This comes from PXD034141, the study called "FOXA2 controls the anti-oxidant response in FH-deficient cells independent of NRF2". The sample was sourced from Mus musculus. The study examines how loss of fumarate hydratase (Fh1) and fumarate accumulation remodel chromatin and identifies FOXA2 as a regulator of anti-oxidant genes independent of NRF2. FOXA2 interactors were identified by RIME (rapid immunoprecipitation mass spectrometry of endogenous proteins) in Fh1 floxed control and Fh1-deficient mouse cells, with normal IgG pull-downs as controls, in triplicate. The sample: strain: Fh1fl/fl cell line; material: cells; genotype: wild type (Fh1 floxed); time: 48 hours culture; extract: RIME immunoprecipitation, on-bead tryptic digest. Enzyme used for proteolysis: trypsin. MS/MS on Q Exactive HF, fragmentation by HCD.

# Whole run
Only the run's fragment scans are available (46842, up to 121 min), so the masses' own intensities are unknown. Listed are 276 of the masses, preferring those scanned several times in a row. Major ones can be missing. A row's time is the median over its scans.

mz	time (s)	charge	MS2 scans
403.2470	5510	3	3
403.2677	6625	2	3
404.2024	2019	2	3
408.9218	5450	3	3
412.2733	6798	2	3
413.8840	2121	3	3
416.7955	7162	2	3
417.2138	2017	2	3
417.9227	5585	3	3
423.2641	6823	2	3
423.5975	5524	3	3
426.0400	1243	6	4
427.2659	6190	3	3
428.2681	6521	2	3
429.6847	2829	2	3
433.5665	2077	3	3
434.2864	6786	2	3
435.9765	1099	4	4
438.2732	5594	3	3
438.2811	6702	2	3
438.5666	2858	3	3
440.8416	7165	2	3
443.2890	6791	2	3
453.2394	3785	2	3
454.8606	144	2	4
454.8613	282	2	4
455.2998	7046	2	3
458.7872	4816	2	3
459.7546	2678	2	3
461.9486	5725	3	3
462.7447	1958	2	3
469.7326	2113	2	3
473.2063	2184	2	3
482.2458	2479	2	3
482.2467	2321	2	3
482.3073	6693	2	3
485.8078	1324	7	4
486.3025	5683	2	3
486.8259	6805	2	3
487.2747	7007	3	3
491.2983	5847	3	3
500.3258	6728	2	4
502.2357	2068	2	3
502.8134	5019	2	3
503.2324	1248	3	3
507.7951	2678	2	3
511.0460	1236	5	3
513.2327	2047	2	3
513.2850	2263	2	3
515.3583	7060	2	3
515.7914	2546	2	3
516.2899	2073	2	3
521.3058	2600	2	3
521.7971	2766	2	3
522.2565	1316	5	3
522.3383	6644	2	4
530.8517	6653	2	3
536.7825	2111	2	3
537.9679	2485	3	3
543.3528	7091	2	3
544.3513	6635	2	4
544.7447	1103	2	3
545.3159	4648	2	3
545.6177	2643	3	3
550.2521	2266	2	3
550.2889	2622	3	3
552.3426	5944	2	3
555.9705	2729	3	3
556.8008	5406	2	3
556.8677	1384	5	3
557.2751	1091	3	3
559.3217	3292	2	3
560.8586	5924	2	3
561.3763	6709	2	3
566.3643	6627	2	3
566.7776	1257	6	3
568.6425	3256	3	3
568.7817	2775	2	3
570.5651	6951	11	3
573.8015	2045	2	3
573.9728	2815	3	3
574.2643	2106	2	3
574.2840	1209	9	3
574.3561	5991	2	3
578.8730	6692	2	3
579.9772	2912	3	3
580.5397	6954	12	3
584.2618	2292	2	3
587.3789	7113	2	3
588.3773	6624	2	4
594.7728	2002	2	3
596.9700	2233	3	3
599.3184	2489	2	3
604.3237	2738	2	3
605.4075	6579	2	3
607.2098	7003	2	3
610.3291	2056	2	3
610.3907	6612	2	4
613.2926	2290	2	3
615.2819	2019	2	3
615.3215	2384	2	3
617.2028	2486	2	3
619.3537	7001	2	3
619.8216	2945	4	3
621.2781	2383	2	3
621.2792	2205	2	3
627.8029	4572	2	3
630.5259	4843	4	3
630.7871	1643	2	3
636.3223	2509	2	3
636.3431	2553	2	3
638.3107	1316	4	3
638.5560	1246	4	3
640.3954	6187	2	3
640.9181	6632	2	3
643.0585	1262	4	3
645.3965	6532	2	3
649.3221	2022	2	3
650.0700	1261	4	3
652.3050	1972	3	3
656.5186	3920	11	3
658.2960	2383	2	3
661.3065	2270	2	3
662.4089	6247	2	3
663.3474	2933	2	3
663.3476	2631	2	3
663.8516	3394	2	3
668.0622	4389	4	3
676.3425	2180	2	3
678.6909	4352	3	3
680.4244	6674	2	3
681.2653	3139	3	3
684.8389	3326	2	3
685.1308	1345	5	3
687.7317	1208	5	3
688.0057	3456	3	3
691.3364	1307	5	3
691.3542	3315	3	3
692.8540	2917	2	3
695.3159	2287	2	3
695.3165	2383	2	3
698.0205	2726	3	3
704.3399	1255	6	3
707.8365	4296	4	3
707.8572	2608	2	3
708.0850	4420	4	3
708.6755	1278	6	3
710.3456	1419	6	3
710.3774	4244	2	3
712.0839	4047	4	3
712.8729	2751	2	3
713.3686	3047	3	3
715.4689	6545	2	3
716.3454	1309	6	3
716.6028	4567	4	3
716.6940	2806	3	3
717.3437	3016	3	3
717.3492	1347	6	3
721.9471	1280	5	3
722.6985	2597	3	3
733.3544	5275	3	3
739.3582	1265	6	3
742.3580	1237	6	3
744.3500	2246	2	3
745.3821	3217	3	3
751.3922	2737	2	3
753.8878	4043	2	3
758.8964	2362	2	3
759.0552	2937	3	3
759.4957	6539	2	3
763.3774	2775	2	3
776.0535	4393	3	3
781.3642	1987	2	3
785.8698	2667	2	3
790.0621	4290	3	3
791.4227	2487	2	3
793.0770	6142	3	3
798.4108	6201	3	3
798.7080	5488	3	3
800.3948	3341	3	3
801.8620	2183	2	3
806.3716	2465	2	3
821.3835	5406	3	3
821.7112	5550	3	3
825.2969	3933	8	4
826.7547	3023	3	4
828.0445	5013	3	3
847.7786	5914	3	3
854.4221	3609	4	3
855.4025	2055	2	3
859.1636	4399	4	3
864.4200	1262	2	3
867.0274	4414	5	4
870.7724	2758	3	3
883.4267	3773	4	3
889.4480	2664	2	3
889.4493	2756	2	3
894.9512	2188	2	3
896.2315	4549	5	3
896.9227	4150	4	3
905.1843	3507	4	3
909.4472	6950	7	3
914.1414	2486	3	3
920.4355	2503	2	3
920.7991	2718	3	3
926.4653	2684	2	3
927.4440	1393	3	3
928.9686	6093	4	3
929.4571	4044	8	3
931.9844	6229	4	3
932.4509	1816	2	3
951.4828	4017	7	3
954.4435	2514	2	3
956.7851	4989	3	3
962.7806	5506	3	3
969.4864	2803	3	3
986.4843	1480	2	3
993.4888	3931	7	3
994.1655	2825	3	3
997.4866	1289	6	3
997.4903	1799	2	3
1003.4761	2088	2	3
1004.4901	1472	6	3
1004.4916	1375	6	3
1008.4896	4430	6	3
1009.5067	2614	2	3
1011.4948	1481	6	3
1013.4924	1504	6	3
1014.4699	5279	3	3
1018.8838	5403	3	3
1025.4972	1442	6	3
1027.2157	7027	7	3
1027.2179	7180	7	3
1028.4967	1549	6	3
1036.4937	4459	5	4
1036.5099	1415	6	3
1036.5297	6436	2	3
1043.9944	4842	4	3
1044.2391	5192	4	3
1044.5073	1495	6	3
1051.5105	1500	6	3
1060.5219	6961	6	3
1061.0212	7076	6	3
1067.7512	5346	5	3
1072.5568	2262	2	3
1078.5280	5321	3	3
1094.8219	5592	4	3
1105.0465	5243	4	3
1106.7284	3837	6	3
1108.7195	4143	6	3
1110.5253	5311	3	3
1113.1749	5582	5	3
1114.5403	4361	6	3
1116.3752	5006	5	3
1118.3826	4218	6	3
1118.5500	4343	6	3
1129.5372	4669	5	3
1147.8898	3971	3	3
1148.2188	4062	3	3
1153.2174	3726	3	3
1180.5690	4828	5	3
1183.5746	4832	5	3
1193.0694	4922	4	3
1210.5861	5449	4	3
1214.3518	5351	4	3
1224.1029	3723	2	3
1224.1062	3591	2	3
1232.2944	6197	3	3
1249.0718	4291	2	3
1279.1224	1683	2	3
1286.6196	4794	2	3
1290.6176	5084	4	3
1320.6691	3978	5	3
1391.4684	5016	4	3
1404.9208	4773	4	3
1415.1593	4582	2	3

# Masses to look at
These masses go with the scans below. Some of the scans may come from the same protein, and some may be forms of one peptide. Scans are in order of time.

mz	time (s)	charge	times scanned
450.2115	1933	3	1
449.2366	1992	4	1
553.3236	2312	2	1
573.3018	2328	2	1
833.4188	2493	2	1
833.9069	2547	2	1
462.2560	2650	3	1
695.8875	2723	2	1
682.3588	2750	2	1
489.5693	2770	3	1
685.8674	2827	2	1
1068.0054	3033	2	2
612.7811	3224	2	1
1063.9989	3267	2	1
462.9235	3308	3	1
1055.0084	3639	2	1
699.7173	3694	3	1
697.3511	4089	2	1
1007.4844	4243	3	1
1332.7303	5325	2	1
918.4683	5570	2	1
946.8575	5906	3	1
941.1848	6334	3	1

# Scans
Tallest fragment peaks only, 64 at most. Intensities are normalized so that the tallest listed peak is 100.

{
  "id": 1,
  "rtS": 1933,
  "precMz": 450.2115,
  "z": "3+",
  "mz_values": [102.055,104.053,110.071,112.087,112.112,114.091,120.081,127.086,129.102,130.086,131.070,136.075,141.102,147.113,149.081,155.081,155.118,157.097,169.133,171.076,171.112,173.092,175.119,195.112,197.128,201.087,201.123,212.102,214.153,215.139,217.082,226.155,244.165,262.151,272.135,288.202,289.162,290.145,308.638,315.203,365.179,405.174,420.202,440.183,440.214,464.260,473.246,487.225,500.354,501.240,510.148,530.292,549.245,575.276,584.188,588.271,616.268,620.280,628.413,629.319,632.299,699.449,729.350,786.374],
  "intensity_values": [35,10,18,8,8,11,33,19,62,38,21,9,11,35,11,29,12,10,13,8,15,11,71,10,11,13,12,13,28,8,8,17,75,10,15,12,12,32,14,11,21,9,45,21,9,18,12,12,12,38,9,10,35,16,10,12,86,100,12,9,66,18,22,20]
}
Proposed sequence: N[Deamidated]TRNEIAEMNR, probability 85%; alternatively NTRN[Deamidated]EIAEMNR, probability 15%
The peaks do not settle the modification site.
Protein: Keratin, type II cytoskeletal 7 (Krt7, Q9DCV7) (or a close relative)
Fragment matches (top candidate):
- E immonium, 102.055
- M immonium, 104.053
- R-NH3 immonium, 112.087
- y(1)+, 175.119
- b(2)+, 217.082
- y(2)-NH3+, 272.135
- y(2)+, 289.162
- b(5)++, 308.638
- b(6)++, 365.179
- y(3)+, 420.202
- b(4)+, 487.225
- int TRNE, 501.240
- y(4)+, 549.245
- a(5)+, 588.271
- b(5)+, 616.268
- y(5)+, 620.280
- b(6)+, 729.350

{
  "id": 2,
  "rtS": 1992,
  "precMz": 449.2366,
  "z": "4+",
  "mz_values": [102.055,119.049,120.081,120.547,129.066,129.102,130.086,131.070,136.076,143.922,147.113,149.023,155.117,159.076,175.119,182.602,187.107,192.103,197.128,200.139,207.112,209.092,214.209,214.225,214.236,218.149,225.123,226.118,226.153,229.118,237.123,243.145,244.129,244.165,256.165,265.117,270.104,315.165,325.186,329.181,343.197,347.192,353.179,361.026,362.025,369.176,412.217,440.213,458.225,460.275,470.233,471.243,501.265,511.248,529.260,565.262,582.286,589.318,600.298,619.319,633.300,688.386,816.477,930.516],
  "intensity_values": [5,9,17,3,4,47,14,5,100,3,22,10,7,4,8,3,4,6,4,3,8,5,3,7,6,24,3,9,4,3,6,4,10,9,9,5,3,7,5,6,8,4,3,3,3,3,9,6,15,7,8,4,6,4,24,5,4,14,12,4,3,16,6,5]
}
Proposed sequence: KDVDAAYTNKVELEAK, probability 99%
Protein: Keratin, type II cytoskeletal 7 (Krt7, Q9DCV7) (or a close relative)
Fragment matches:
- E immonium, 102.055
- y(1)-H2O+, 129.102
- y(1)-NH3+, 130.086
- Y immonium, 136.076
- y(1)+, 147.113
- y(2)-H2O+, 200.139
- y(2)+, 218.149
- b(2)-H2O+, 226.118
- int VE, 229.118
- int YT-CO, 237.123
- int NK, 243.145
- b(2)+, 244.129
- int YT, 265.117
- b(3)-H2O+, 325.186
- y(3)-H2O+, 329.181
- b(3)+, 343.197
- y(3)+, 347.192
- b(4)-H2O+, 440.213
- b(4)+, 458.225
- y(4)+, 460.275
- int VELE, 471.243
- a(5)+, 501.265
- b(5)-H2O+, 511.248
- b(5)+, 529.260
- b(6)-H2O+, 582.286
- y(5)+, 589.318
- b(6)+, 600.298
- y(6)+, 688.386
- y(7)+, 816.477
- y(8)+, 930.516

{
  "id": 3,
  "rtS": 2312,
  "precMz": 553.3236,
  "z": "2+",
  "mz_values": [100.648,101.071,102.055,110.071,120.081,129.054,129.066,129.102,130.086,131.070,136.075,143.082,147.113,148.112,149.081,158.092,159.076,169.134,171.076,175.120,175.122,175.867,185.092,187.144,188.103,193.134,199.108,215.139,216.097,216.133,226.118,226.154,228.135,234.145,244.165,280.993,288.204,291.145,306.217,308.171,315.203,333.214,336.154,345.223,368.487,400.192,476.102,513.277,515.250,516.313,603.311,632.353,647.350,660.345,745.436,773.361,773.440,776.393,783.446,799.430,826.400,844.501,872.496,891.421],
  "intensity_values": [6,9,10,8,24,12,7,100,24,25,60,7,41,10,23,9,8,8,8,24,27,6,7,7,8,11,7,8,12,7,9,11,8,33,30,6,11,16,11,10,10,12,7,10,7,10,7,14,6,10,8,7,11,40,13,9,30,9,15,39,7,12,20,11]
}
Proposed sequence: RQDLFIVSK, probability 99%
Protein: Aldo-keto reductase family 1 member B1 (Akr1b1, P45376)
Fragment matches:
- Q immonium, 101.071
- F immonium, 120.081
- y(1)-H2O+, 129.102
- y(1)-NH3+, 130.086
- y(1)+, 147.113
- y(4)-NH3++, 215.139
- y(2)-H2O+, 216.133
- y(2)+, 234.145
- y(3)-H2O+, 315.203
- y(3)+, 333.214
- b(3)+, 400.192
- b(4)+, 513.277
- a(5)+, 632.353
- b(5)+, 660.345
- a(7)+, 844.501
- b(7)+, 872.496
Another precursor seems to contribute: NTDEMVELR (2+, m/z 553.76): y(1)+ 175.120, b(2)+ 216.097, y(2)+ 288.204, y(4)+ 516.313, y(5)+ 647.350, y(6)+ 776.393, y(7)+ 891.421

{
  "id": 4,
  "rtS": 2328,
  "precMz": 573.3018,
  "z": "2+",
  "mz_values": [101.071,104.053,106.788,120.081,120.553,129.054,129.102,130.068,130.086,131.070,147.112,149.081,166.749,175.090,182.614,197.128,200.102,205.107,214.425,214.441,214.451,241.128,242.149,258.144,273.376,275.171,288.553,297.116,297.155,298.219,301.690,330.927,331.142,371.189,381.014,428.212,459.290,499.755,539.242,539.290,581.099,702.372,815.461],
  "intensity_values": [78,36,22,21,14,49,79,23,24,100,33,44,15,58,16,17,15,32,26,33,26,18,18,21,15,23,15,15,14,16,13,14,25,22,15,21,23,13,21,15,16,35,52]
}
Proposed sequence: MAQLENALQK, probability 98%
Protein: Keratin, type II cytoskeletal 80 (Krt80, Q0VBK2) (or a close relative), a common contaminant
Fragment matches:
- Q immonium, 101.071
- M immonium, 104.053
- y(1)-H2O+, 129.102
- y(1)-NH3+, 130.086
- y(1)+, 147.112
- a(2)+, 175.090
- y(2)-NH3+, 258.144
- y(2)+, 275.171
- b(3)+, 331.142
- int QLE, 371.189
- int LENA, 428.212
- y(4)+, 459.290
- y(6)+, 702.372
- y(7)+, 815.461

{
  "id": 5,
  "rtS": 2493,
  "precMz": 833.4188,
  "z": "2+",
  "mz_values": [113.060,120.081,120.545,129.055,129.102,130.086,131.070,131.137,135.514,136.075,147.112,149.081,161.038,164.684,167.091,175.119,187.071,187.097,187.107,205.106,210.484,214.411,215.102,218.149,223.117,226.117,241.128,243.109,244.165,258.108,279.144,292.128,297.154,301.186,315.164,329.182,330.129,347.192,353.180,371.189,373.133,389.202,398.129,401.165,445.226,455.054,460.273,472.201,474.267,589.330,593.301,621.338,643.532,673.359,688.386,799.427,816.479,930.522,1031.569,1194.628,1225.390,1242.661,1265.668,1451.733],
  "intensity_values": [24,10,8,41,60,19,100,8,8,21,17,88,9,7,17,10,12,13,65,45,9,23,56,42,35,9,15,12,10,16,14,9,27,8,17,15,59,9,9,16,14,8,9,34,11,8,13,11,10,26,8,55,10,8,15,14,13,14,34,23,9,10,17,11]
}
Against scan 2, this peptide measures about 128.09 Da lighter. Shared peaks include that scan's y(1)+, y(2)+, y(3)+, y(4)+, y(6)+, y(7)+ and y(8)+. Moved by the same mass: scan 2's b(3)+ to 215.102 (b(2)+ here), b(4)+ to 330.129 (b(3)+ here), b(5)+ to 401.165 (b(4)+ here), b(6)+ to 472.201 (b(5)+ here).
Proposed sequence: DVDAAYTNKVELEAK, probability 99%
Protein: Keratin, type II cytoskeletal 7 (Krt7, Q9DCV7) (or a close relative)
Fragment matches:
- y(1)-H2O+, 129.102
- y(1)-NH3+, 130.086
- Y immonium, 136.075
- y(1)+, 147.112
- a(2)+, 187.107
- b(2)+, 215.102
- y(2)+, 218.149
- int DAA, 258.108
- y(3)-H2O+, 329.182
- b(3)+, 330.129
- y(3)+, 347.192
- b(4)+, 401.165
- y(4)+, 460.273
- b(5)+, 472.201
- y(6)+, 688.386
- y(7)+, 816.479
- y(8)+, 930.522
- y(9)+, 1031.569
- y(10)+, 1194.628
- y(11)+, 1265.668
- y(13)+, 1451.733

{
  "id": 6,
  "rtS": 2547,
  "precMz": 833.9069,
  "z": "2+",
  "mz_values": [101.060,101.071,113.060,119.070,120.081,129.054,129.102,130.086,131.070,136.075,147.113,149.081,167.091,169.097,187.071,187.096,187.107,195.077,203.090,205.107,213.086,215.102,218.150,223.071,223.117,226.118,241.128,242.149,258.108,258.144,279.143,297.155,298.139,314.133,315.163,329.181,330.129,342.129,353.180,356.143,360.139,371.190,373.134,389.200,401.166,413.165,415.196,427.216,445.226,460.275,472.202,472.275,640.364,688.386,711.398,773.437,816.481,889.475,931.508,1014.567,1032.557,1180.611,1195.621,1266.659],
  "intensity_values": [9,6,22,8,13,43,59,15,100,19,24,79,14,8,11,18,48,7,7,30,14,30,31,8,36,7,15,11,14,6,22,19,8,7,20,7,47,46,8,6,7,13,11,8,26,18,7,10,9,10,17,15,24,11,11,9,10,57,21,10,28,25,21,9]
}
Against scan 5, this peptide measures about 0.98 Da heavier. Recurring here: scan 5's b(3)+, b(4)+, b(5)+, y(1)+, y(2)+, y(4)+, y(6)+ and y(7)+. Shifted by that mass: that scan's y(8)+ to 931.508, y(9)+ to 1032.557, y(10)+ to 1195.621, y(11)+ to 1266.659.
Proposed sequence: DVDAAYTN[Deamidated]KVELEAK, probability 99%
Protein: Keratin, type II cytoskeletal 7 (Krt7, Q9DCV7) (or a close relative)
Fragment matches:
- y(1)-H2O+, 129.102
- y(1)-NH3+, 130.086
- Y immonium, 136.075
- y(1)+, 147.113
- a(2)+, 187.107
- b(2)+, 215.102
- y(2)+, 218.150
- int DAA, 258.108
- y(3)-H2O+, 329.181
- b(3)+, 330.129
- b(4)+, 401.166
- y(4)+, 460.275
- b(5)+, 472.202
- y(6)+, 688.386
- y(7)+, 816.481
- y(8)+, 931.508
- y(9)+, 1032.557
- y(10)+, 1195.621
- y(11)+, 1266.659

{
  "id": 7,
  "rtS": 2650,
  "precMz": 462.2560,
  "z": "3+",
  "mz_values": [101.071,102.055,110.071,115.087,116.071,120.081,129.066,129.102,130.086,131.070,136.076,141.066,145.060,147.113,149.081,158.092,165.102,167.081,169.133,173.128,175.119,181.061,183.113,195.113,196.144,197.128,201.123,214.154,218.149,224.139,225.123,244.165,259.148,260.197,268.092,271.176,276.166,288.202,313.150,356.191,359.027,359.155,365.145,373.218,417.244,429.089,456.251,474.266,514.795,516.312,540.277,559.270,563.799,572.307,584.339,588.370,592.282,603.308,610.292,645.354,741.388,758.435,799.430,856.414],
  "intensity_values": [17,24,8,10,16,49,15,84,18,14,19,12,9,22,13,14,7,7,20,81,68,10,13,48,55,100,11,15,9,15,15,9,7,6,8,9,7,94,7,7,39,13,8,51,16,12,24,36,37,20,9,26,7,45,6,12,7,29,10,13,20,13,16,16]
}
Proposed sequence: QLDGGRLEVELR, probability 99%
Protein: Keratin, type II cytoskeletal 7 (Krt7, Q9DCV7) (or a close relative)
Fragment matches:
- a(1)+, 101.071
- E immonium, 102.055
- y(1)-NH3+, 158.092
- y(1)+, 175.119
- a(2)+, 214.154
- b(2)-H2O+, 224.139
- b(2)-NH3+, 225.123
- y(2)-NH3+, 271.176
- y(2)+, 288.202
- y(3)+, 417.244
- precursor-H2O+++, 456.251
- y(9)++, 514.795
- y(4)+, 516.312
- b(10)-H2O++, 540.277
- y(10)-NH3++, 563.799
- y(10)++, 572.307
- b(6)-NH3+, 610.292
- y(5)+, 645.354
- y(6)+, 758.435

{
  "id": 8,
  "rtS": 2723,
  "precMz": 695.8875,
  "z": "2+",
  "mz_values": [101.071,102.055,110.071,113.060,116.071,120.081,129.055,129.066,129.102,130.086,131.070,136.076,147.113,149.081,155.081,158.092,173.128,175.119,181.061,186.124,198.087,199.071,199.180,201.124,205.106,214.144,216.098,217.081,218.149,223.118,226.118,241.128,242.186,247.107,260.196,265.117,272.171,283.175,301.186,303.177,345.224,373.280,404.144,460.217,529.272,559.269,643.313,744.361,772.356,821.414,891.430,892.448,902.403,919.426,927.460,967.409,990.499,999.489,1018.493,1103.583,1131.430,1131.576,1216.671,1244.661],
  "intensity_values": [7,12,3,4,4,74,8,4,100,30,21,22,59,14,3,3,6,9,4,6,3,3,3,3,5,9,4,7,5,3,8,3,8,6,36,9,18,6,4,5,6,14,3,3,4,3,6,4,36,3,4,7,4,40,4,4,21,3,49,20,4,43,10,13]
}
Proposed sequence: RTAAENEFVLLK, probability 99%
Protein: Keratin, type II cytoskeletal 7 (Krt7, Q9DCV7) (or a close relative)
Fragment matches:
- E immonium, 102.055
- F immonium, 120.081
- y(1)-H2O+, 129.102
- y(1)-NH3+, 130.086
- y(1)+, 147.113
- b(2)-NH3+, 241.128
- y(2)-H2O+, 242.186
- y(2)+, 260.196
- y(3)+, 373.280
- b(8)++, 460.217
- b(5)+, 529.272
- b(6)+, 643.313
- a(7)+, 744.361
- b(7)+, 772.356
- a(8)+, 891.430
- b(8)-NH3+, 902.403
- b(8)+, 919.426
- a(9)+, 990.499
- b(9)+, 1018.493
- a(10)+, 1103.583
- b(10)+, 1131.576
- a(11)+, 1216.671
- b(11)+, 1244.661

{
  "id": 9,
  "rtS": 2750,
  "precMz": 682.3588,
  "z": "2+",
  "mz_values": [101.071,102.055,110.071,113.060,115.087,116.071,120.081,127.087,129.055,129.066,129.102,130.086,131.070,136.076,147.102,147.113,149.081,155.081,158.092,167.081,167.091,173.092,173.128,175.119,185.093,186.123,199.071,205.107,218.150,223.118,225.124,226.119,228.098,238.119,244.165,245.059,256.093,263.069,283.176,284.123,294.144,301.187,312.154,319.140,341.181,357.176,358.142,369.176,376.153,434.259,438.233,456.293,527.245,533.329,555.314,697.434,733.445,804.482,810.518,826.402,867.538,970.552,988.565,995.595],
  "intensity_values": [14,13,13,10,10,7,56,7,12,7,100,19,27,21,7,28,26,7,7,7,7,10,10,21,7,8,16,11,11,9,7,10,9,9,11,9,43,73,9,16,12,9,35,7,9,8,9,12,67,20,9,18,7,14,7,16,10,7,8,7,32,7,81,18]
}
Proposed sequence: M[Oxidation]DLPSATVVSTVK, probability 99%
Protein: Keratin, type II cytoskeletal 80 (Krt80, Q0VBK2) (or a close relative), a common contaminant
Fragment matches:
- y(1)-H2O+, 129.102
- y(1)-NH3+, 130.086
- y(1)+, 147.113
- b(2)-CH4SO+, 199.071
- b(2)-H2O+, 245.059
- b(2)+, 263.069
- b(3)-CH4SO+, 312.154
- int PSAT, 357.176
- b(3)-H2O+, 358.142
- b(3)+, 376.153
- y(4)+, 434.259
- y(5)+, 533.329
- int PSATVV, 555.314
- y(7)+, 733.445
- y(8)+, 804.482
- y(10)-H2O+, 970.552
- y(10)+, 988.565

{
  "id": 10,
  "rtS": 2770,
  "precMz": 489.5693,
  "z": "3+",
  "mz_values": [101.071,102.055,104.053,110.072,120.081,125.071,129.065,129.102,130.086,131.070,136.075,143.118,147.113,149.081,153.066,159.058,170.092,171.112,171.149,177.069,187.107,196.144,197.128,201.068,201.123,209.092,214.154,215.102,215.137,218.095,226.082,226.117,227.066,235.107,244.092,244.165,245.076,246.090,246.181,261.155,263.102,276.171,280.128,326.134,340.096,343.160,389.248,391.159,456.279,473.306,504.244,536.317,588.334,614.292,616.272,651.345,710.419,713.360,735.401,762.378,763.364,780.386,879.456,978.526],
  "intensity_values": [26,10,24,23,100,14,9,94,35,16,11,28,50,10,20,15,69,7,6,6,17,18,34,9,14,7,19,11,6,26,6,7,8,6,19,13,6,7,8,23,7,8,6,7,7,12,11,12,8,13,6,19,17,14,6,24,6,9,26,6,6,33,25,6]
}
Proposed sequence: NMQDVVEDFKNK, probability 99%
Protein: Keratin, type II cytoskeletal 7 (Krt7, Q9DCV7) (or a close relative)
Fragment matches:
- Q immonium, 101.071
- E immonium, 102.055
- M immonium, 104.053
- F immonium, 120.081
- y(1)-H2O+, 129.102
- y(1)-NH3+, 130.086
- y(1)+, 147.113
- a(2)+, 218.095
- b(2)+, 246.090
- y(2)+, 261.155
- int QDV, 343.160
- y(3)+, 389.248
- y(4)+, 536.317
- y(5)+, 651.345
- y(6)-H2O+, 762.378
- y(6)-NH3+, 763.364
- y(6)+, 780.386
- y(7)+, 879.456
- y(8)+, 978.526

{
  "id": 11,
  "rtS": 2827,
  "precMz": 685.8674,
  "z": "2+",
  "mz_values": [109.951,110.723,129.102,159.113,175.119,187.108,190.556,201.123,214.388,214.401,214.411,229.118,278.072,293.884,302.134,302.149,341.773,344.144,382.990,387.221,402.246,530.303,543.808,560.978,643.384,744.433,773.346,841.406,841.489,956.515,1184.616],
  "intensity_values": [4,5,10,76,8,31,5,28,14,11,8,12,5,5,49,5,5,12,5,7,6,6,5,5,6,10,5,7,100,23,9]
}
Proposed sequence: SVDIDPTIQQVR, probability 99%
Protein: Keratin, type II cytoskeletal 7 (Krt7, Q9DCV7) (or a close relative)
Fragment matches:
- a(2)+, 159.113
- y(1)+, 175.119
- b(2)+, 187.108
- int DI-CO, 201.123
- int DI, 229.118
- b(3)+, 302.134
- int DID, 344.144
- y(3)+, 402.246
- y(4)+, 530.303
- y(5)+, 643.384
- y(6)+, 744.433
- y(7)+, 841.489
- y(8)+, 956.515
- y(10)+, 1184.616

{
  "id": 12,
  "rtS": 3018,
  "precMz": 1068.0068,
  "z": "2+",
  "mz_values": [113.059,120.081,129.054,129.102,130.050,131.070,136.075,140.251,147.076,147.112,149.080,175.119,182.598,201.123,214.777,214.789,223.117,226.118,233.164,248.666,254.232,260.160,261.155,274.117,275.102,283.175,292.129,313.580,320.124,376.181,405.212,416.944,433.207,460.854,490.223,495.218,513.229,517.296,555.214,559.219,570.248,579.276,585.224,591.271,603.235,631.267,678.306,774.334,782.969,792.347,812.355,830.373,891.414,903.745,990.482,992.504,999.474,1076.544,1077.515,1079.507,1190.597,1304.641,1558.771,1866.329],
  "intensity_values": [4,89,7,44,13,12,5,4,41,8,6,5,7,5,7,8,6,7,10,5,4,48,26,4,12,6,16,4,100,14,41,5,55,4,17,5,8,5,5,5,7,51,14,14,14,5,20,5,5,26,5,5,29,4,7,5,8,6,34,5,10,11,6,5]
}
Proposed sequence: LSGDGM[Oxidation]GPVNISVVNSTGGN[Deamidated]GGK with an M+1 precursor, probability 85%
Protein: Keratin, type II cytoskeletal 7 (Krt7, Q9DCV7) (or a close relative)
Fragment matches:
- y(1)-H2O+, 129.102
- y(1)+, 147.112
- b(2)+, 201.123
- y(3)+, 261.155
- y(4)+, 376.181
- y(5)+, 433.207
- y(6)+, 490.223
- b(6)-CH4SO+, 513.229
- b(6)-H2O+, 559.219
- b(7)-CH4SO+, 570.248
- y(7)+, 591.271
- y(8)+, 678.306
- y(9)-H2O+, 774.334
- y(9)+, 792.347
- b(9)-H2O+, 812.355
- b(9)+, 830.373
- y(10)+, 891.414
- y(11)+, 990.482
- y(12)+, 1077.515
- y(13)+, 1190.597
- y(14)+, 1304.641

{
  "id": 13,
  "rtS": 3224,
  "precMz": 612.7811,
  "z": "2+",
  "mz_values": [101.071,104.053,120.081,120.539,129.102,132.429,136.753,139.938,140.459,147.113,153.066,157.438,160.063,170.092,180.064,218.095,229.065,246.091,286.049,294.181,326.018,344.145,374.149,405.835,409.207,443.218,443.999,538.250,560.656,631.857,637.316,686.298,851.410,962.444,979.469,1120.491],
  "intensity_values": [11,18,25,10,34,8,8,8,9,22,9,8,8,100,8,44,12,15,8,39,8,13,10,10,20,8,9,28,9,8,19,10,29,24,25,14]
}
Against scan 10, this peptide measures about 242.14 Da lighter. Recurring here: scan 10's b(2)+ and y(1)+. Moved by the same mass: scan 10's y(4)+ to 294.181 (y(2)+ here), y(5)+ to 409.207 (y(3)+ here), y(6)+ to 538.250 (y(4)+ here), y(7)+ to 637.316 (y(5)+ here).
Proposed sequence: NMQDVVEDFK, probability 99%
Protein: Keratin, type II cytoskeletal 7 (Krt7, Q9DCV7) (or a close relative)
Fragment matches:
- Q immonium, 101.071
- M immonium, 104.053
- F immonium, 120.081
- y(1)-H2O+, 129.102
- y(1)+, 147.113
- a(2)+, 218.095
- b(2)-NH3+, 229.065
- b(2)+, 246.091
- y(2)+, 294.181
- int VED, 344.145
- b(3)+, 374.149
- y(3)+, 409.207
- y(4)+, 538.250
- y(5)+, 637.316
- y(7)+, 851.410
- y(8)-NH3+, 962.444
- y(8)+, 979.469

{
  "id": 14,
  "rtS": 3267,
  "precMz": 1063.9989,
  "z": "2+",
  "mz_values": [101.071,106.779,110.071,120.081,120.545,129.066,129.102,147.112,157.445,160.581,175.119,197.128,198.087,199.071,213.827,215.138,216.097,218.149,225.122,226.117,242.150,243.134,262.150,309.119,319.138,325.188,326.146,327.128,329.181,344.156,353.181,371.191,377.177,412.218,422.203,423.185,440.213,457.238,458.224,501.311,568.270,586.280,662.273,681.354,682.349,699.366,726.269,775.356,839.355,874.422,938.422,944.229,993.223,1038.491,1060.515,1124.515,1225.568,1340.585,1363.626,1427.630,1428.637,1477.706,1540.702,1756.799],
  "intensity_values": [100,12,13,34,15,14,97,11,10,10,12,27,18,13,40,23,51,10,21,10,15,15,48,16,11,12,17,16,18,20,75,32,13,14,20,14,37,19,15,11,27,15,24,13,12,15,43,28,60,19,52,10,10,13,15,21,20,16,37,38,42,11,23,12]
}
Proposed sequence: ELQSQISDTSVVLSM[Oxidation]DN[Deamidated]SR with an M+1 precursor, probability 90%
Protein: Keratin, type II cytoskeletal 7 (Krt7, Q9DCV7) (or a close relative)
Fragment matches:
- Q immonium, 101.071
- y(1)+, 175.119
- int QS-H2O, 198.087
- a(2)+, 215.138
- int QS, 216.097
- b(2)-H2O+, 225.122
- int LQ, 242.150
- b(2)+, 243.134
- y(2)+, 262.150
- int QSQ-H2O, 326.146
- int LQS, 329.181
- int QSQ, 344.156
- b(3)-H2O+, 353.181
- b(3)+, 371.191
- y(3)+, 377.177
- b(4)-H2O+, 440.213
- int LQSQ, 457.238
- b(4)+, 458.224
- b(5)-H2O+, 568.270
- b(5)+, 586.280
- y(6)-CH4SO+, 662.273
- b(6)-H2O+, 681.354
- b(6)+, 699.366
- y(6)+, 726.269
- y(7)-CH4SO+, 775.356
- y(7)+, 839.355
- y(8)-CH4SO+, 874.422
- y(8)+, 938.422
- y(10)+, 1124.515
- y(11)+, 1225.568
- y(12)+, 1340.585
- y(13)-CH4SO+, 1363.626
- y(13)+, 1427.630
- y(13)+ isotope, 1428.637
- y(14)+, 1540.702

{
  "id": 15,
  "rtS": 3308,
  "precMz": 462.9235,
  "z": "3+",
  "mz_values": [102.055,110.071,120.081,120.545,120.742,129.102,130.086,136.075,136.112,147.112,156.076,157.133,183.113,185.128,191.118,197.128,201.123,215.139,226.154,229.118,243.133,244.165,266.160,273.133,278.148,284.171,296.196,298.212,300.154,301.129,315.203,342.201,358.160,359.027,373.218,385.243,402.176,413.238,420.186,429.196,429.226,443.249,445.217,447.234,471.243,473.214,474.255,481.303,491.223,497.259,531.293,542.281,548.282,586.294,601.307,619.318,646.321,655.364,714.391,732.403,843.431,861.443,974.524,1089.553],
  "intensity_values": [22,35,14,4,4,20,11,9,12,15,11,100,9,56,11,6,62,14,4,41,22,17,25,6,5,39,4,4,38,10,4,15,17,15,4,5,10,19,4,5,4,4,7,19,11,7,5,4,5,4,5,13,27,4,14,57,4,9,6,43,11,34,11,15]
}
Proposed sequence: LALDIEIATYHK, probability 99%
Protein: Keratin, type II cytoskeletal 80 (Krt80, Q0VBK2) (or a close relative), a common contaminant
Fragment matches:
- E immonium, 102.055
- H immonium, 110.071
- y(1)-H2O+, 129.102
- y(1)-NH3+, 130.086
- Y immonium, 136.075
- y(1)+, 147.112
- a(2)+, 157.133
- b(2)+, 185.128
- int LD-CO, 201.123
- int IE-CO, 215.139
- int LD, 229.118
- int IE, 243.133
- y(2)-H2O+, 266.160
- int YH-CO, 273.133
- y(2)+, 284.171
- b(3)+, 298.212
- int ALD, 300.154
- int YH, 301.129
- int LDI, 342.201
- int DIE, 358.160
- a(4)+, 385.243
- int TYH, 402.176
- b(4)+, 413.238
- y(3)-H2O+, 429.226
- y(3)+, 447.234
- int LDIE, 471.243
- int ATYH, 473.214
- y(4)+, 548.282
- y(5)-H2O+, 601.307
- y(5)+, 619.318
- b(6)+, 655.364
- y(6)-H2O+, 714.391
- y(6)+, 732.403
- y(7)-H2O+, 843.431
- y(7)+, 861.443
- y(8)+, 974.524
- y(9)+, 1089.553

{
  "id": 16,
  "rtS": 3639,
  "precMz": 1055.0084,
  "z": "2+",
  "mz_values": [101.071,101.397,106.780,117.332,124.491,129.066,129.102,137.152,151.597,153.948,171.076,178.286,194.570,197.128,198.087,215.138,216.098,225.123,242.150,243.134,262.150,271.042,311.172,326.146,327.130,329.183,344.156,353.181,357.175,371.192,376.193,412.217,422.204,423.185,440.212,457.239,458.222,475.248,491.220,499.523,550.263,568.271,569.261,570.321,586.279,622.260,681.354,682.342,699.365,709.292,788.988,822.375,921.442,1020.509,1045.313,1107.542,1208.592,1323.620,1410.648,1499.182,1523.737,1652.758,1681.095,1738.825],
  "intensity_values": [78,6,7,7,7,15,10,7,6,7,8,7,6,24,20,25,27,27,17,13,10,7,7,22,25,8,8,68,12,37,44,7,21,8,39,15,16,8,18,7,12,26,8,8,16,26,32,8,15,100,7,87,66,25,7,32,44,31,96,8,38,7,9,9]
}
Proposed sequence: ELQSQISDTSVVLSMDNSR, probability 99%
Protein: Keratin, type II cytoskeletal 7 (Krt7, Q9DCV7) (or a close relative)
Fragment matches:
- Q immonium, 101.071
- int QS-H2O, 198.087
- a(2)+, 215.138
- int QS, 216.098
- b(2)-H2O+, 225.123
- int LQ, 242.150
- b(2)+, 243.134
- y(2)+, 262.150
- int LQS-H2O, 311.172
- int QSQ-H2O, 326.146
- int LQS, 329.183
- int QSQ, 344.156
- b(3)-H2O+, 353.181
- b(3)+, 371.192
- y(3)+, 376.193
- b(4)-H2O+, 440.212
- int LQSQ, 457.239
- b(4)+, 458.222
- y(4)+, 491.220
- b(5)-H2O+, 568.271
- b(5)-NH3+, 569.261
- b(5)+, 586.279
- y(5)+, 622.260
- b(6)-H2O+, 681.354
- b(6)-NH3+, 682.342
- b(6)+, 699.365
- y(6)+, 709.292
- y(7)+, 822.375
- y(8)+, 921.442
- y(9)+, 1020.509
- y(10)+, 1107.542
- y(11)+, 1208.592
- y(12)+, 1323.620
- y(13)+, 1410.648
- y(14)+, 1523.737
- y(16)+, 1738.825

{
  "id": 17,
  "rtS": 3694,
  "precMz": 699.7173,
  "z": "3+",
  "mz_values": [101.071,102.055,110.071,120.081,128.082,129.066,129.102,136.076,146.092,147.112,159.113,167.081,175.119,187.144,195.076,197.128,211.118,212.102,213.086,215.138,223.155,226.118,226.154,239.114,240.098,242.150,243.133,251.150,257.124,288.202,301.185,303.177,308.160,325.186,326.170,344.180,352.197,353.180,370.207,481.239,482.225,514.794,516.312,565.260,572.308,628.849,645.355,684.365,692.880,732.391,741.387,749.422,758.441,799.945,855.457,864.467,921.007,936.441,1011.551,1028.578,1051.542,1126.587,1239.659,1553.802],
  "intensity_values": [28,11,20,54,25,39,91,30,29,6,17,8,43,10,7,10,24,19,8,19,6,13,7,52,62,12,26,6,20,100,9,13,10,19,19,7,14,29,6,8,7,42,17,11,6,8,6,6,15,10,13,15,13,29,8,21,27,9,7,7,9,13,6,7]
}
Compared with scan 7, the neutral mass is about 712.38 Da heavier. The peaks in common include that scan's y(1)+, y(2)+, y(4)+, y(5)+, y(6)+, y(9)++ and y(10)++.
Proposed sequence: QQLETLQLDGGRLEVELR, probability 99%
Protein: Keratin, type II cytoskeletal 7 (Krt7, Q9DCV7) (or a close relative)
Fragment matches:
- a(1)+, 101.071
- E immonium, 102.055
- y(1)+, 175.119
- int TL-CO, 187.144
- int TL-H2O, 197.128
- int TL, 215.138
- b(2)-H2O+, 239.114
- b(2)-NH3+, 240.098
- int QL, 242.150
- int LE, 243.133
- b(2)+, 257.124
- y(2)+, 288.202
- int LET-H2O, 326.170
- int LET, 344.180
- b(3)-H2O+, 352.197
- b(3)-NH3+, 353.180
- b(3)+, 370.207
- b(4)-H2O+, 481.239
- b(4)-NH3+, 482.225
- y(9)++, 514.794
- y(4)+, 516.312
- y(10)++, 572.308
- y(11)++, 628.849
- y(5)+, 645.355
- y(12)-NH3++, 684.365
- y(12)++, 692.880
- y(13)++, 749.422
- y(6)+, 758.441
- y(14)++, 799.945
- y(15)-H2O++, 855.457
- y(15)++, 864.467
- y(16)++, 921.007
- y(9)-NH3+, 1011.551
- y(9)+, 1028.578
- b(9)-H2O+, 1051.542
- y(11)-NH3+, 1239.659

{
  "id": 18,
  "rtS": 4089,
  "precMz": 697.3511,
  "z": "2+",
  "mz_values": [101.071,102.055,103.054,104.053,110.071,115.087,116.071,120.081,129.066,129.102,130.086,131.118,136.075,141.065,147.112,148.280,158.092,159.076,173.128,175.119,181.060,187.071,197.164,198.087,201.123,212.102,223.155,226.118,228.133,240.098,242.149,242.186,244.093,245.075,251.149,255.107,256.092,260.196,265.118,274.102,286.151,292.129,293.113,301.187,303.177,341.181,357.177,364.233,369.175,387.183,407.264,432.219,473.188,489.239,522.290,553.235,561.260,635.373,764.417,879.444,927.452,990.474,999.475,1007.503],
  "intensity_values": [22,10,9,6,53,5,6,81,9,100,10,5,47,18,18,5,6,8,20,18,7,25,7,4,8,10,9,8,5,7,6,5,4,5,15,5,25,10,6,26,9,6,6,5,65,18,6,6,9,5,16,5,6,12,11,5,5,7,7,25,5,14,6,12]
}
Proposed sequence: ADSLQDEIN[Deamidated]FLK, probability 99%
Protein: Keratin, type II cytoskeletal 7 (Krt7, Q9DCV7) (or a close relative)
Fragment matches:
- Q immonium, 101.071
- E immonium, 102.055
- F immonium, 120.081
- y(1)-H2O+, 129.102
- y(1)-NH3+, 130.086
- y(1)+, 147.112
- a(2)+, 159.076
- b(2)+, 187.071
- y(2)-H2O+, 242.186
- b(3)-H2O+, 256.092
- y(2)+, 260.196
- b(3)+, 274.102
- int LQD, 357.177
- b(4)-H2O+, 369.175
- b(4)+, 387.183
- y(3)+, 407.264
- int DEIN[Deamidated], 473.188
- y(4)+, 522.290
- y(5)+, 635.373
- y(6)+, 764.417
- y(7)+, 879.444
- y(8)-NH3+, 990.474
- y(8)+, 1007.503

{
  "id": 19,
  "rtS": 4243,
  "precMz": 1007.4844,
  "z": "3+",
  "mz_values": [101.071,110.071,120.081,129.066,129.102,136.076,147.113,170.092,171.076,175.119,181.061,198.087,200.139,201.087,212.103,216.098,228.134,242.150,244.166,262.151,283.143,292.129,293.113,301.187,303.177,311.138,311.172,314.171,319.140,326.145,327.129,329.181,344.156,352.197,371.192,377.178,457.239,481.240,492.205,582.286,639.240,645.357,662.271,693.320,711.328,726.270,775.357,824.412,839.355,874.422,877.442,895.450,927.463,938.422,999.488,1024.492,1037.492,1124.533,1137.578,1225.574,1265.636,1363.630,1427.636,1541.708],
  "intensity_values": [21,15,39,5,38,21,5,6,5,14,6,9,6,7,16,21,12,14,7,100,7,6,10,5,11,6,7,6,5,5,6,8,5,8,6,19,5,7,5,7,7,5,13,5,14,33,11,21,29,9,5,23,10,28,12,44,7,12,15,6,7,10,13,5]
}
Proposed sequence: TLHETELAELQSQISDTSVVLSM[Oxidation]DN[Deamidated]SR, probability 99%
Protein: Keratin, type II cytoskeletal 7 (Krt7, Q9DCV7) (or a close relative)
Fragment matches:
- Q immonium, 101.071
- H immonium, 110.071
- y(1)+, 175.119
- int QS-H2O, 198.087
- int AE, 201.087
- int QS, 216.098
- int LQ, 242.150
- y(2)+, 262.151
- int LQS-H2O, 311.172
- int ELA, 314.171
- int QSQ-H2O, 326.145
- int LQS, 329.181
- int QSQ, 344.156
- b(3)+, 352.197
- int ELQ, 371.192
- y(3)+, 377.178
- int LQSQ, 457.239
- b(4)+, 481.240
- y(4)+, 492.205
- b(5)+, 582.286
- y(5)+, 639.240
- y(6)-CH4SO+, 662.271
- b(6)-H2O+, 693.320
- b(6)+, 711.328
- y(6)+, 726.270
- y(7)-CH4SO+, 775.357
- b(7)+, 824.412
- y(7)+, 839.355
- y(8)-CH4SO+, 874.422
- b(8)-H2O+, 877.442
- b(8)+, 895.450
- y(8)+, 938.422
- b(9)+, 1024.492
- y(9)+, 1037.492
- y(10)+, 1124.533
- b(10)+, 1137.578
- y(11)+, 1225.574
- b(11)+, 1265.636
- y(13)-CH4SO+, 1363.630
- y(13)+, 1427.636

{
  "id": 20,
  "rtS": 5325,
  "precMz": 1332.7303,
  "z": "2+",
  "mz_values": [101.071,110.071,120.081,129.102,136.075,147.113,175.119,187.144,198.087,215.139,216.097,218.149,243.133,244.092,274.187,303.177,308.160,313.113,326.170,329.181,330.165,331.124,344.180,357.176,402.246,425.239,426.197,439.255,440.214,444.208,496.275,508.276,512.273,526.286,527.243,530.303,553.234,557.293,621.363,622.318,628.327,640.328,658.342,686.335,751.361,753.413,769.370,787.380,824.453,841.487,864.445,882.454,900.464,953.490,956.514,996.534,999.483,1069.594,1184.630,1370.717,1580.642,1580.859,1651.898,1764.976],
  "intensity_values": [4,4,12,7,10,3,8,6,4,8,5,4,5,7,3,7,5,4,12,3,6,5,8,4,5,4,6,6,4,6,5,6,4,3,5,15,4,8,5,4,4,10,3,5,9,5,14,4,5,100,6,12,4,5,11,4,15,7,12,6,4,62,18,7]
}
Relative to scan 11, this peptide measures about 1293.73 Da heavier. Recurring here: scan 11's y(1)+, y(3)+, y(4)+, y(7)+, y(8)+ and y(10)+.
Proposed sequence: EITIN[Deamidated]QSLLAPLSVDIDPTIQQVR, probability 75%; alternatively EITINQ[Deamidated]SLLAPLSVDIDPTIQQVR, probability 20%
The peaks do not settle the modification site.
Protein: Keratin, type II cytoskeletal 7 (Krt7, Q9DCV7) (or a close relative)
Fragment matches (top candidate):
- Q immonium, 101.071
- y(1)+, 175.119
- int QS-H2O, 198.087
- a(2)+, 215.139
- int QS, 216.097
- b(2)+, 243.133
- int N[Deamidated]Q, 244.092
- y(2)+, 274.187
- int N[Deamidated]QS-H2O, 313.113
- b(3)-H2O+, 326.170
- int QSL, 329.181
- int TIN[Deamidated], 330.165
- int N[Deamidated]QS, 331.124
- b(3)+, 344.180
- int IN[Deamidated]Q, 357.176
- y(3)+, 402.246
- b(4)-H2O+, 439.255
- int IN[Deamidated]QS, 444.208
- int PLSVD, 512.273
- y(4)+, 530.303
- b(7)-H2O+, 769.370
- b(7)+, 787.380
- y(7)-NH3+, 824.453
- y(7)+, 841.487
- b(8)-H2O+, 882.454
- b(8)+, 900.464
- y(8)+, 956.514
- y(9)+, 1069.594
- y(10)+, 1184.630
- y(12)+, 1370.717
- y(14)+, 1580.859
- y(15)+, 1651.898
- y(16)+, 1764.976

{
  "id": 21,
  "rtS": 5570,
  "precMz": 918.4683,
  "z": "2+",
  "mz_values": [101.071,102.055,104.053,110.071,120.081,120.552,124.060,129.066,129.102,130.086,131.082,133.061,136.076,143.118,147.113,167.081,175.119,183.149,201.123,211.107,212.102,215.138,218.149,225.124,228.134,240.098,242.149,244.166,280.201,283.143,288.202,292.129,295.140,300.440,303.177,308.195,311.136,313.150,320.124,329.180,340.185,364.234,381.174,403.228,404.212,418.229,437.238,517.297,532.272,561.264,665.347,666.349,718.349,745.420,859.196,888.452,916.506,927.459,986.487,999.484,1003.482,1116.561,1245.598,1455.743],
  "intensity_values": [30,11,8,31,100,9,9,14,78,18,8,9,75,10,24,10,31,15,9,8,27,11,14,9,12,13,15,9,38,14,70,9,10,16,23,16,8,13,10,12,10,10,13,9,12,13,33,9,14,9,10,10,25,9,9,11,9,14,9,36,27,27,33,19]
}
Proposed sequence: [Gln->pyro-Glu]-QATPPIELDAVWEDIR, probability 90%
Protein: Pre-mRNA-processing factor 40 homolog A (Prpf40a, Q9R1C7)
Fragment matches:
- Q immonium, 101.071
- E immonium, 102.055
- y(1)+, 175.119
- y(2)+, 288.202
- int PPI, 308.195
- int PIE, 340.185
- b(4)+, 381.174
- y(3)+, 403.228
- int PPIE, 437.238
- y(4)+, 532.272
- int PPIELD, 665.347
- y(5)+, 718.349
- y(7)+, 888.452
- y(8)+, 1003.482
- y(9)+, 1116.561
- y(10)+, 1245.598
- y(12)+, 1455.743

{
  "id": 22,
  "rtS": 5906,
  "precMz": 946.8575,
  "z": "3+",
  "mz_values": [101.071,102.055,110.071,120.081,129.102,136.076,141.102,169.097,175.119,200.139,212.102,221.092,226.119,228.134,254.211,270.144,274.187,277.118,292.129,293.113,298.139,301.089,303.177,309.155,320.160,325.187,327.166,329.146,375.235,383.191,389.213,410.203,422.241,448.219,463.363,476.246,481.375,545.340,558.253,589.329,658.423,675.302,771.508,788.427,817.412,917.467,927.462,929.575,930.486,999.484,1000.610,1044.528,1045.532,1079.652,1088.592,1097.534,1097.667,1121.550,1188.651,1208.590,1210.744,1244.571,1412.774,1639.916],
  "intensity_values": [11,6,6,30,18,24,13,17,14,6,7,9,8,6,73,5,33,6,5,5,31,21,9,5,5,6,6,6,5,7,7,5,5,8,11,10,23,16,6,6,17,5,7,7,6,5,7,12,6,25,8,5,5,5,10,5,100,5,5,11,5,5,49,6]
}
Proposed sequence: QEAVFELLGGISSPAEIPAGTILGLTVR, probability 99%
Protein: Processing of 1, ribonuclease P/MRP family, (S. cerevisiae) (Pop1, Q8K205)
Fragment matches:
- a(1)+, 101.071
- E immonium, 102.055
- F immonium, 120.081
- y(1)+, 175.119
- int PAG, 226.119
- int LGG, 228.134
- y(2)+, 274.187
- int PAE, 298.139
- int PAGT, 327.166
- b(3)+, 329.146
- y(3)+, 375.235
- b(4)-H2O+, 410.203
- y(5)+, 545.340
- b(5)-NH3+, 558.253
- y(6)+, 658.423
- y(7)+, 771.508
- b(7)+, 817.412
- y(9)+, 929.575
- b(8)+, 930.486
- y(10)+, 1000.610
- b(10)+, 1044.528
- b(10)+ isotope, 1045.532
- y(11)-H2O+, 1079.652
- y(11)+, 1097.667
- y(12)+, 1210.744

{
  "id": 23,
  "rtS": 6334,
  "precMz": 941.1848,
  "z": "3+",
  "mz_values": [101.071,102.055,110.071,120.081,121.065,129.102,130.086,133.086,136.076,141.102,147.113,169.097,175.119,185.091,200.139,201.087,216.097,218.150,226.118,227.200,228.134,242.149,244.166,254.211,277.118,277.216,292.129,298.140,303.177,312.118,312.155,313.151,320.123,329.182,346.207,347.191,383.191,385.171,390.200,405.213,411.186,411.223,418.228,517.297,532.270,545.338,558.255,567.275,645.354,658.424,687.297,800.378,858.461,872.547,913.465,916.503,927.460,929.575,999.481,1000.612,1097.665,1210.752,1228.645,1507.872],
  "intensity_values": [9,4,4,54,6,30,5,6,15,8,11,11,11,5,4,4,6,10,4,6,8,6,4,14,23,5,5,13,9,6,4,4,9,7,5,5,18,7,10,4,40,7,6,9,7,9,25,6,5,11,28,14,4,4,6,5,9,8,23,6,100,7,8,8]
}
Against scan 22, the neutral mass is about 17.02 Da lighter. The peaks in common include that scan's y(1)+, y(5)+, y(6)+, y(9)+, y(10)+, y(11)+ and y(12)+. Shifted by that mass: scan 22's b(7)+ to 800.378, b(8)+ to 913.465.
Proposed sequence: [Gln->pyro-Glu]-QEAVFELLGGISSPAEIPAGTILGLTVR, probability 99%
Protein: Processing of 1, ribonuclease P/MRP family, (S. cerevisiae) (Pop1, Q8K205)
Fragment matches:
- Q immonium, 101.071
- E immonium, 102.055
- F immonium, 120.081
- int PA-CO, 141.102
- int PA, 169.097
- y(1)+, 175.119
- int SP, 185.091
- int EA, 201.087
- int PAG, 226.118
- int LGG, 228.134
- int FE, 277.118
- int PAE, 298.140
- b(3)+, 312.118
- a(4)+, 383.191
- int SPAE, 385.171
- int FEL, 390.200
- b(4)+, 411.186
- int PAEI, 411.223
- y(5)+, 545.338
- b(5)+, 558.255
- y(6)+, 658.424
- b(6)+, 687.297
- b(7)+, 800.378
- y(8)+, 872.547
- b(8)+, 913.465
- y(9)+, 929.575
- y(10)+, 1000.612
- y(11)+, 1097.665
- y(12)+, 1210.752
- y(15)+, 1507.872

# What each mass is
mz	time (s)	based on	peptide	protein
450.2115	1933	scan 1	N[Deamidated]TRNEIAEMNR (site uncertain)	Krt7 (or a close relative)
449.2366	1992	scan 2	KDVDAAYTNKVELEAK	Krt7 (or a close relative)
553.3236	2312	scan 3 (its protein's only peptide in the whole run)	RQDLFIVSK	Akr1b1 (rests on one peptide)
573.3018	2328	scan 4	MAQLENALQK	Krt80 (or a close relative), a contaminant
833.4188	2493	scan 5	DVDAAYTNKVELEAK	Krt7 (or a close relative)
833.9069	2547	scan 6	DVDAAYTN[Deamidated]KVELEAK	Krt7 (or a close relative)
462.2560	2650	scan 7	QLDGGRLEVELR	Krt7 (or a close relative)
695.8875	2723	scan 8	RTAAENEFVLLK	Krt7 (or a close relative)
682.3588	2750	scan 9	M[Oxidation]DLPSATVVSTVK	Krt80 (or a close relative), a contaminant
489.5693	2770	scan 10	NMQDVVEDFKNK	Krt7 (or a close relative)
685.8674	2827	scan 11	SVDIDPTIQQVR	Krt7 (or a close relative)
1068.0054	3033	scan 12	LSGDGM[Oxidation]GPVNISVVNSTGGN[Deamidated]GGK with an M+1 precursor	Krt7 (or a close relative)
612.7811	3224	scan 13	NMQDVVEDFK	Krt7 (or a close relative)
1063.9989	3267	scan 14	ELQSQISDTSVVLSM[Oxidation]DN[Deamidated]SR with an M+1 precursor	Krt7 (or a close relative)
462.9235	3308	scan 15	LALDIEIATYHK	Krt80 (or a close relative), a contaminant
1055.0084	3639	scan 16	ELQSQISDTSVVLSMDNSR	Krt7 (or a close relative)
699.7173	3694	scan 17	QQLETLQLDGGRLEVELR	Krt7 (or a close relative)
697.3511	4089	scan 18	ADSLQDEIN[Deamidated]FLK	Krt7 (or a close relative)
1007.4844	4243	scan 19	TLHETELAELQSQISDTSVVLSM[Oxidation]DN[Deamidated]SR	Krt7 (or a close relative)
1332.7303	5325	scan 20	EITIN[Deamidated]QSLLAPLSVDIDPTIQQVR (site uncertain)	Krt7 (or a close relative)
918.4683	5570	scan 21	[Gln->pyro-Glu]-QATPPIELDAVWEDIR	Prpf40a
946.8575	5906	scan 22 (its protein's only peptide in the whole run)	QEAVFELLGGISSPAEIPAGTILGLTVR	Pop1 (rests on one peptide)
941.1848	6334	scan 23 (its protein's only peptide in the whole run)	[Gln->pyro-Glu]-QEAVFELLGGISSPAEIPAGTILGLTVR	Pop1 (rests on one peptide)

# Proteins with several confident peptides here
- Scans 1, 2, 5, 6, 7, 8, 10, 11, 12, 13, 14, 16, 17, 18, 19 and 20: 14 peptides of Keratin, type II cytoskeletal 7 (Krt7, Q9DCV7). These scans cover residues 59-82, 144-173, 181-247, 297-307 and 397-419 of its 457 residues. 2 of the peptides could also come from a close relative.
- Scans 4, 9 and 15: 3 peptides of Keratin, type II cytoskeletal 80 (Krt80, Q0VBK2), a common contaminant. These scans cover residues 345-354, 374-385 and 394-406 of its 452 residues.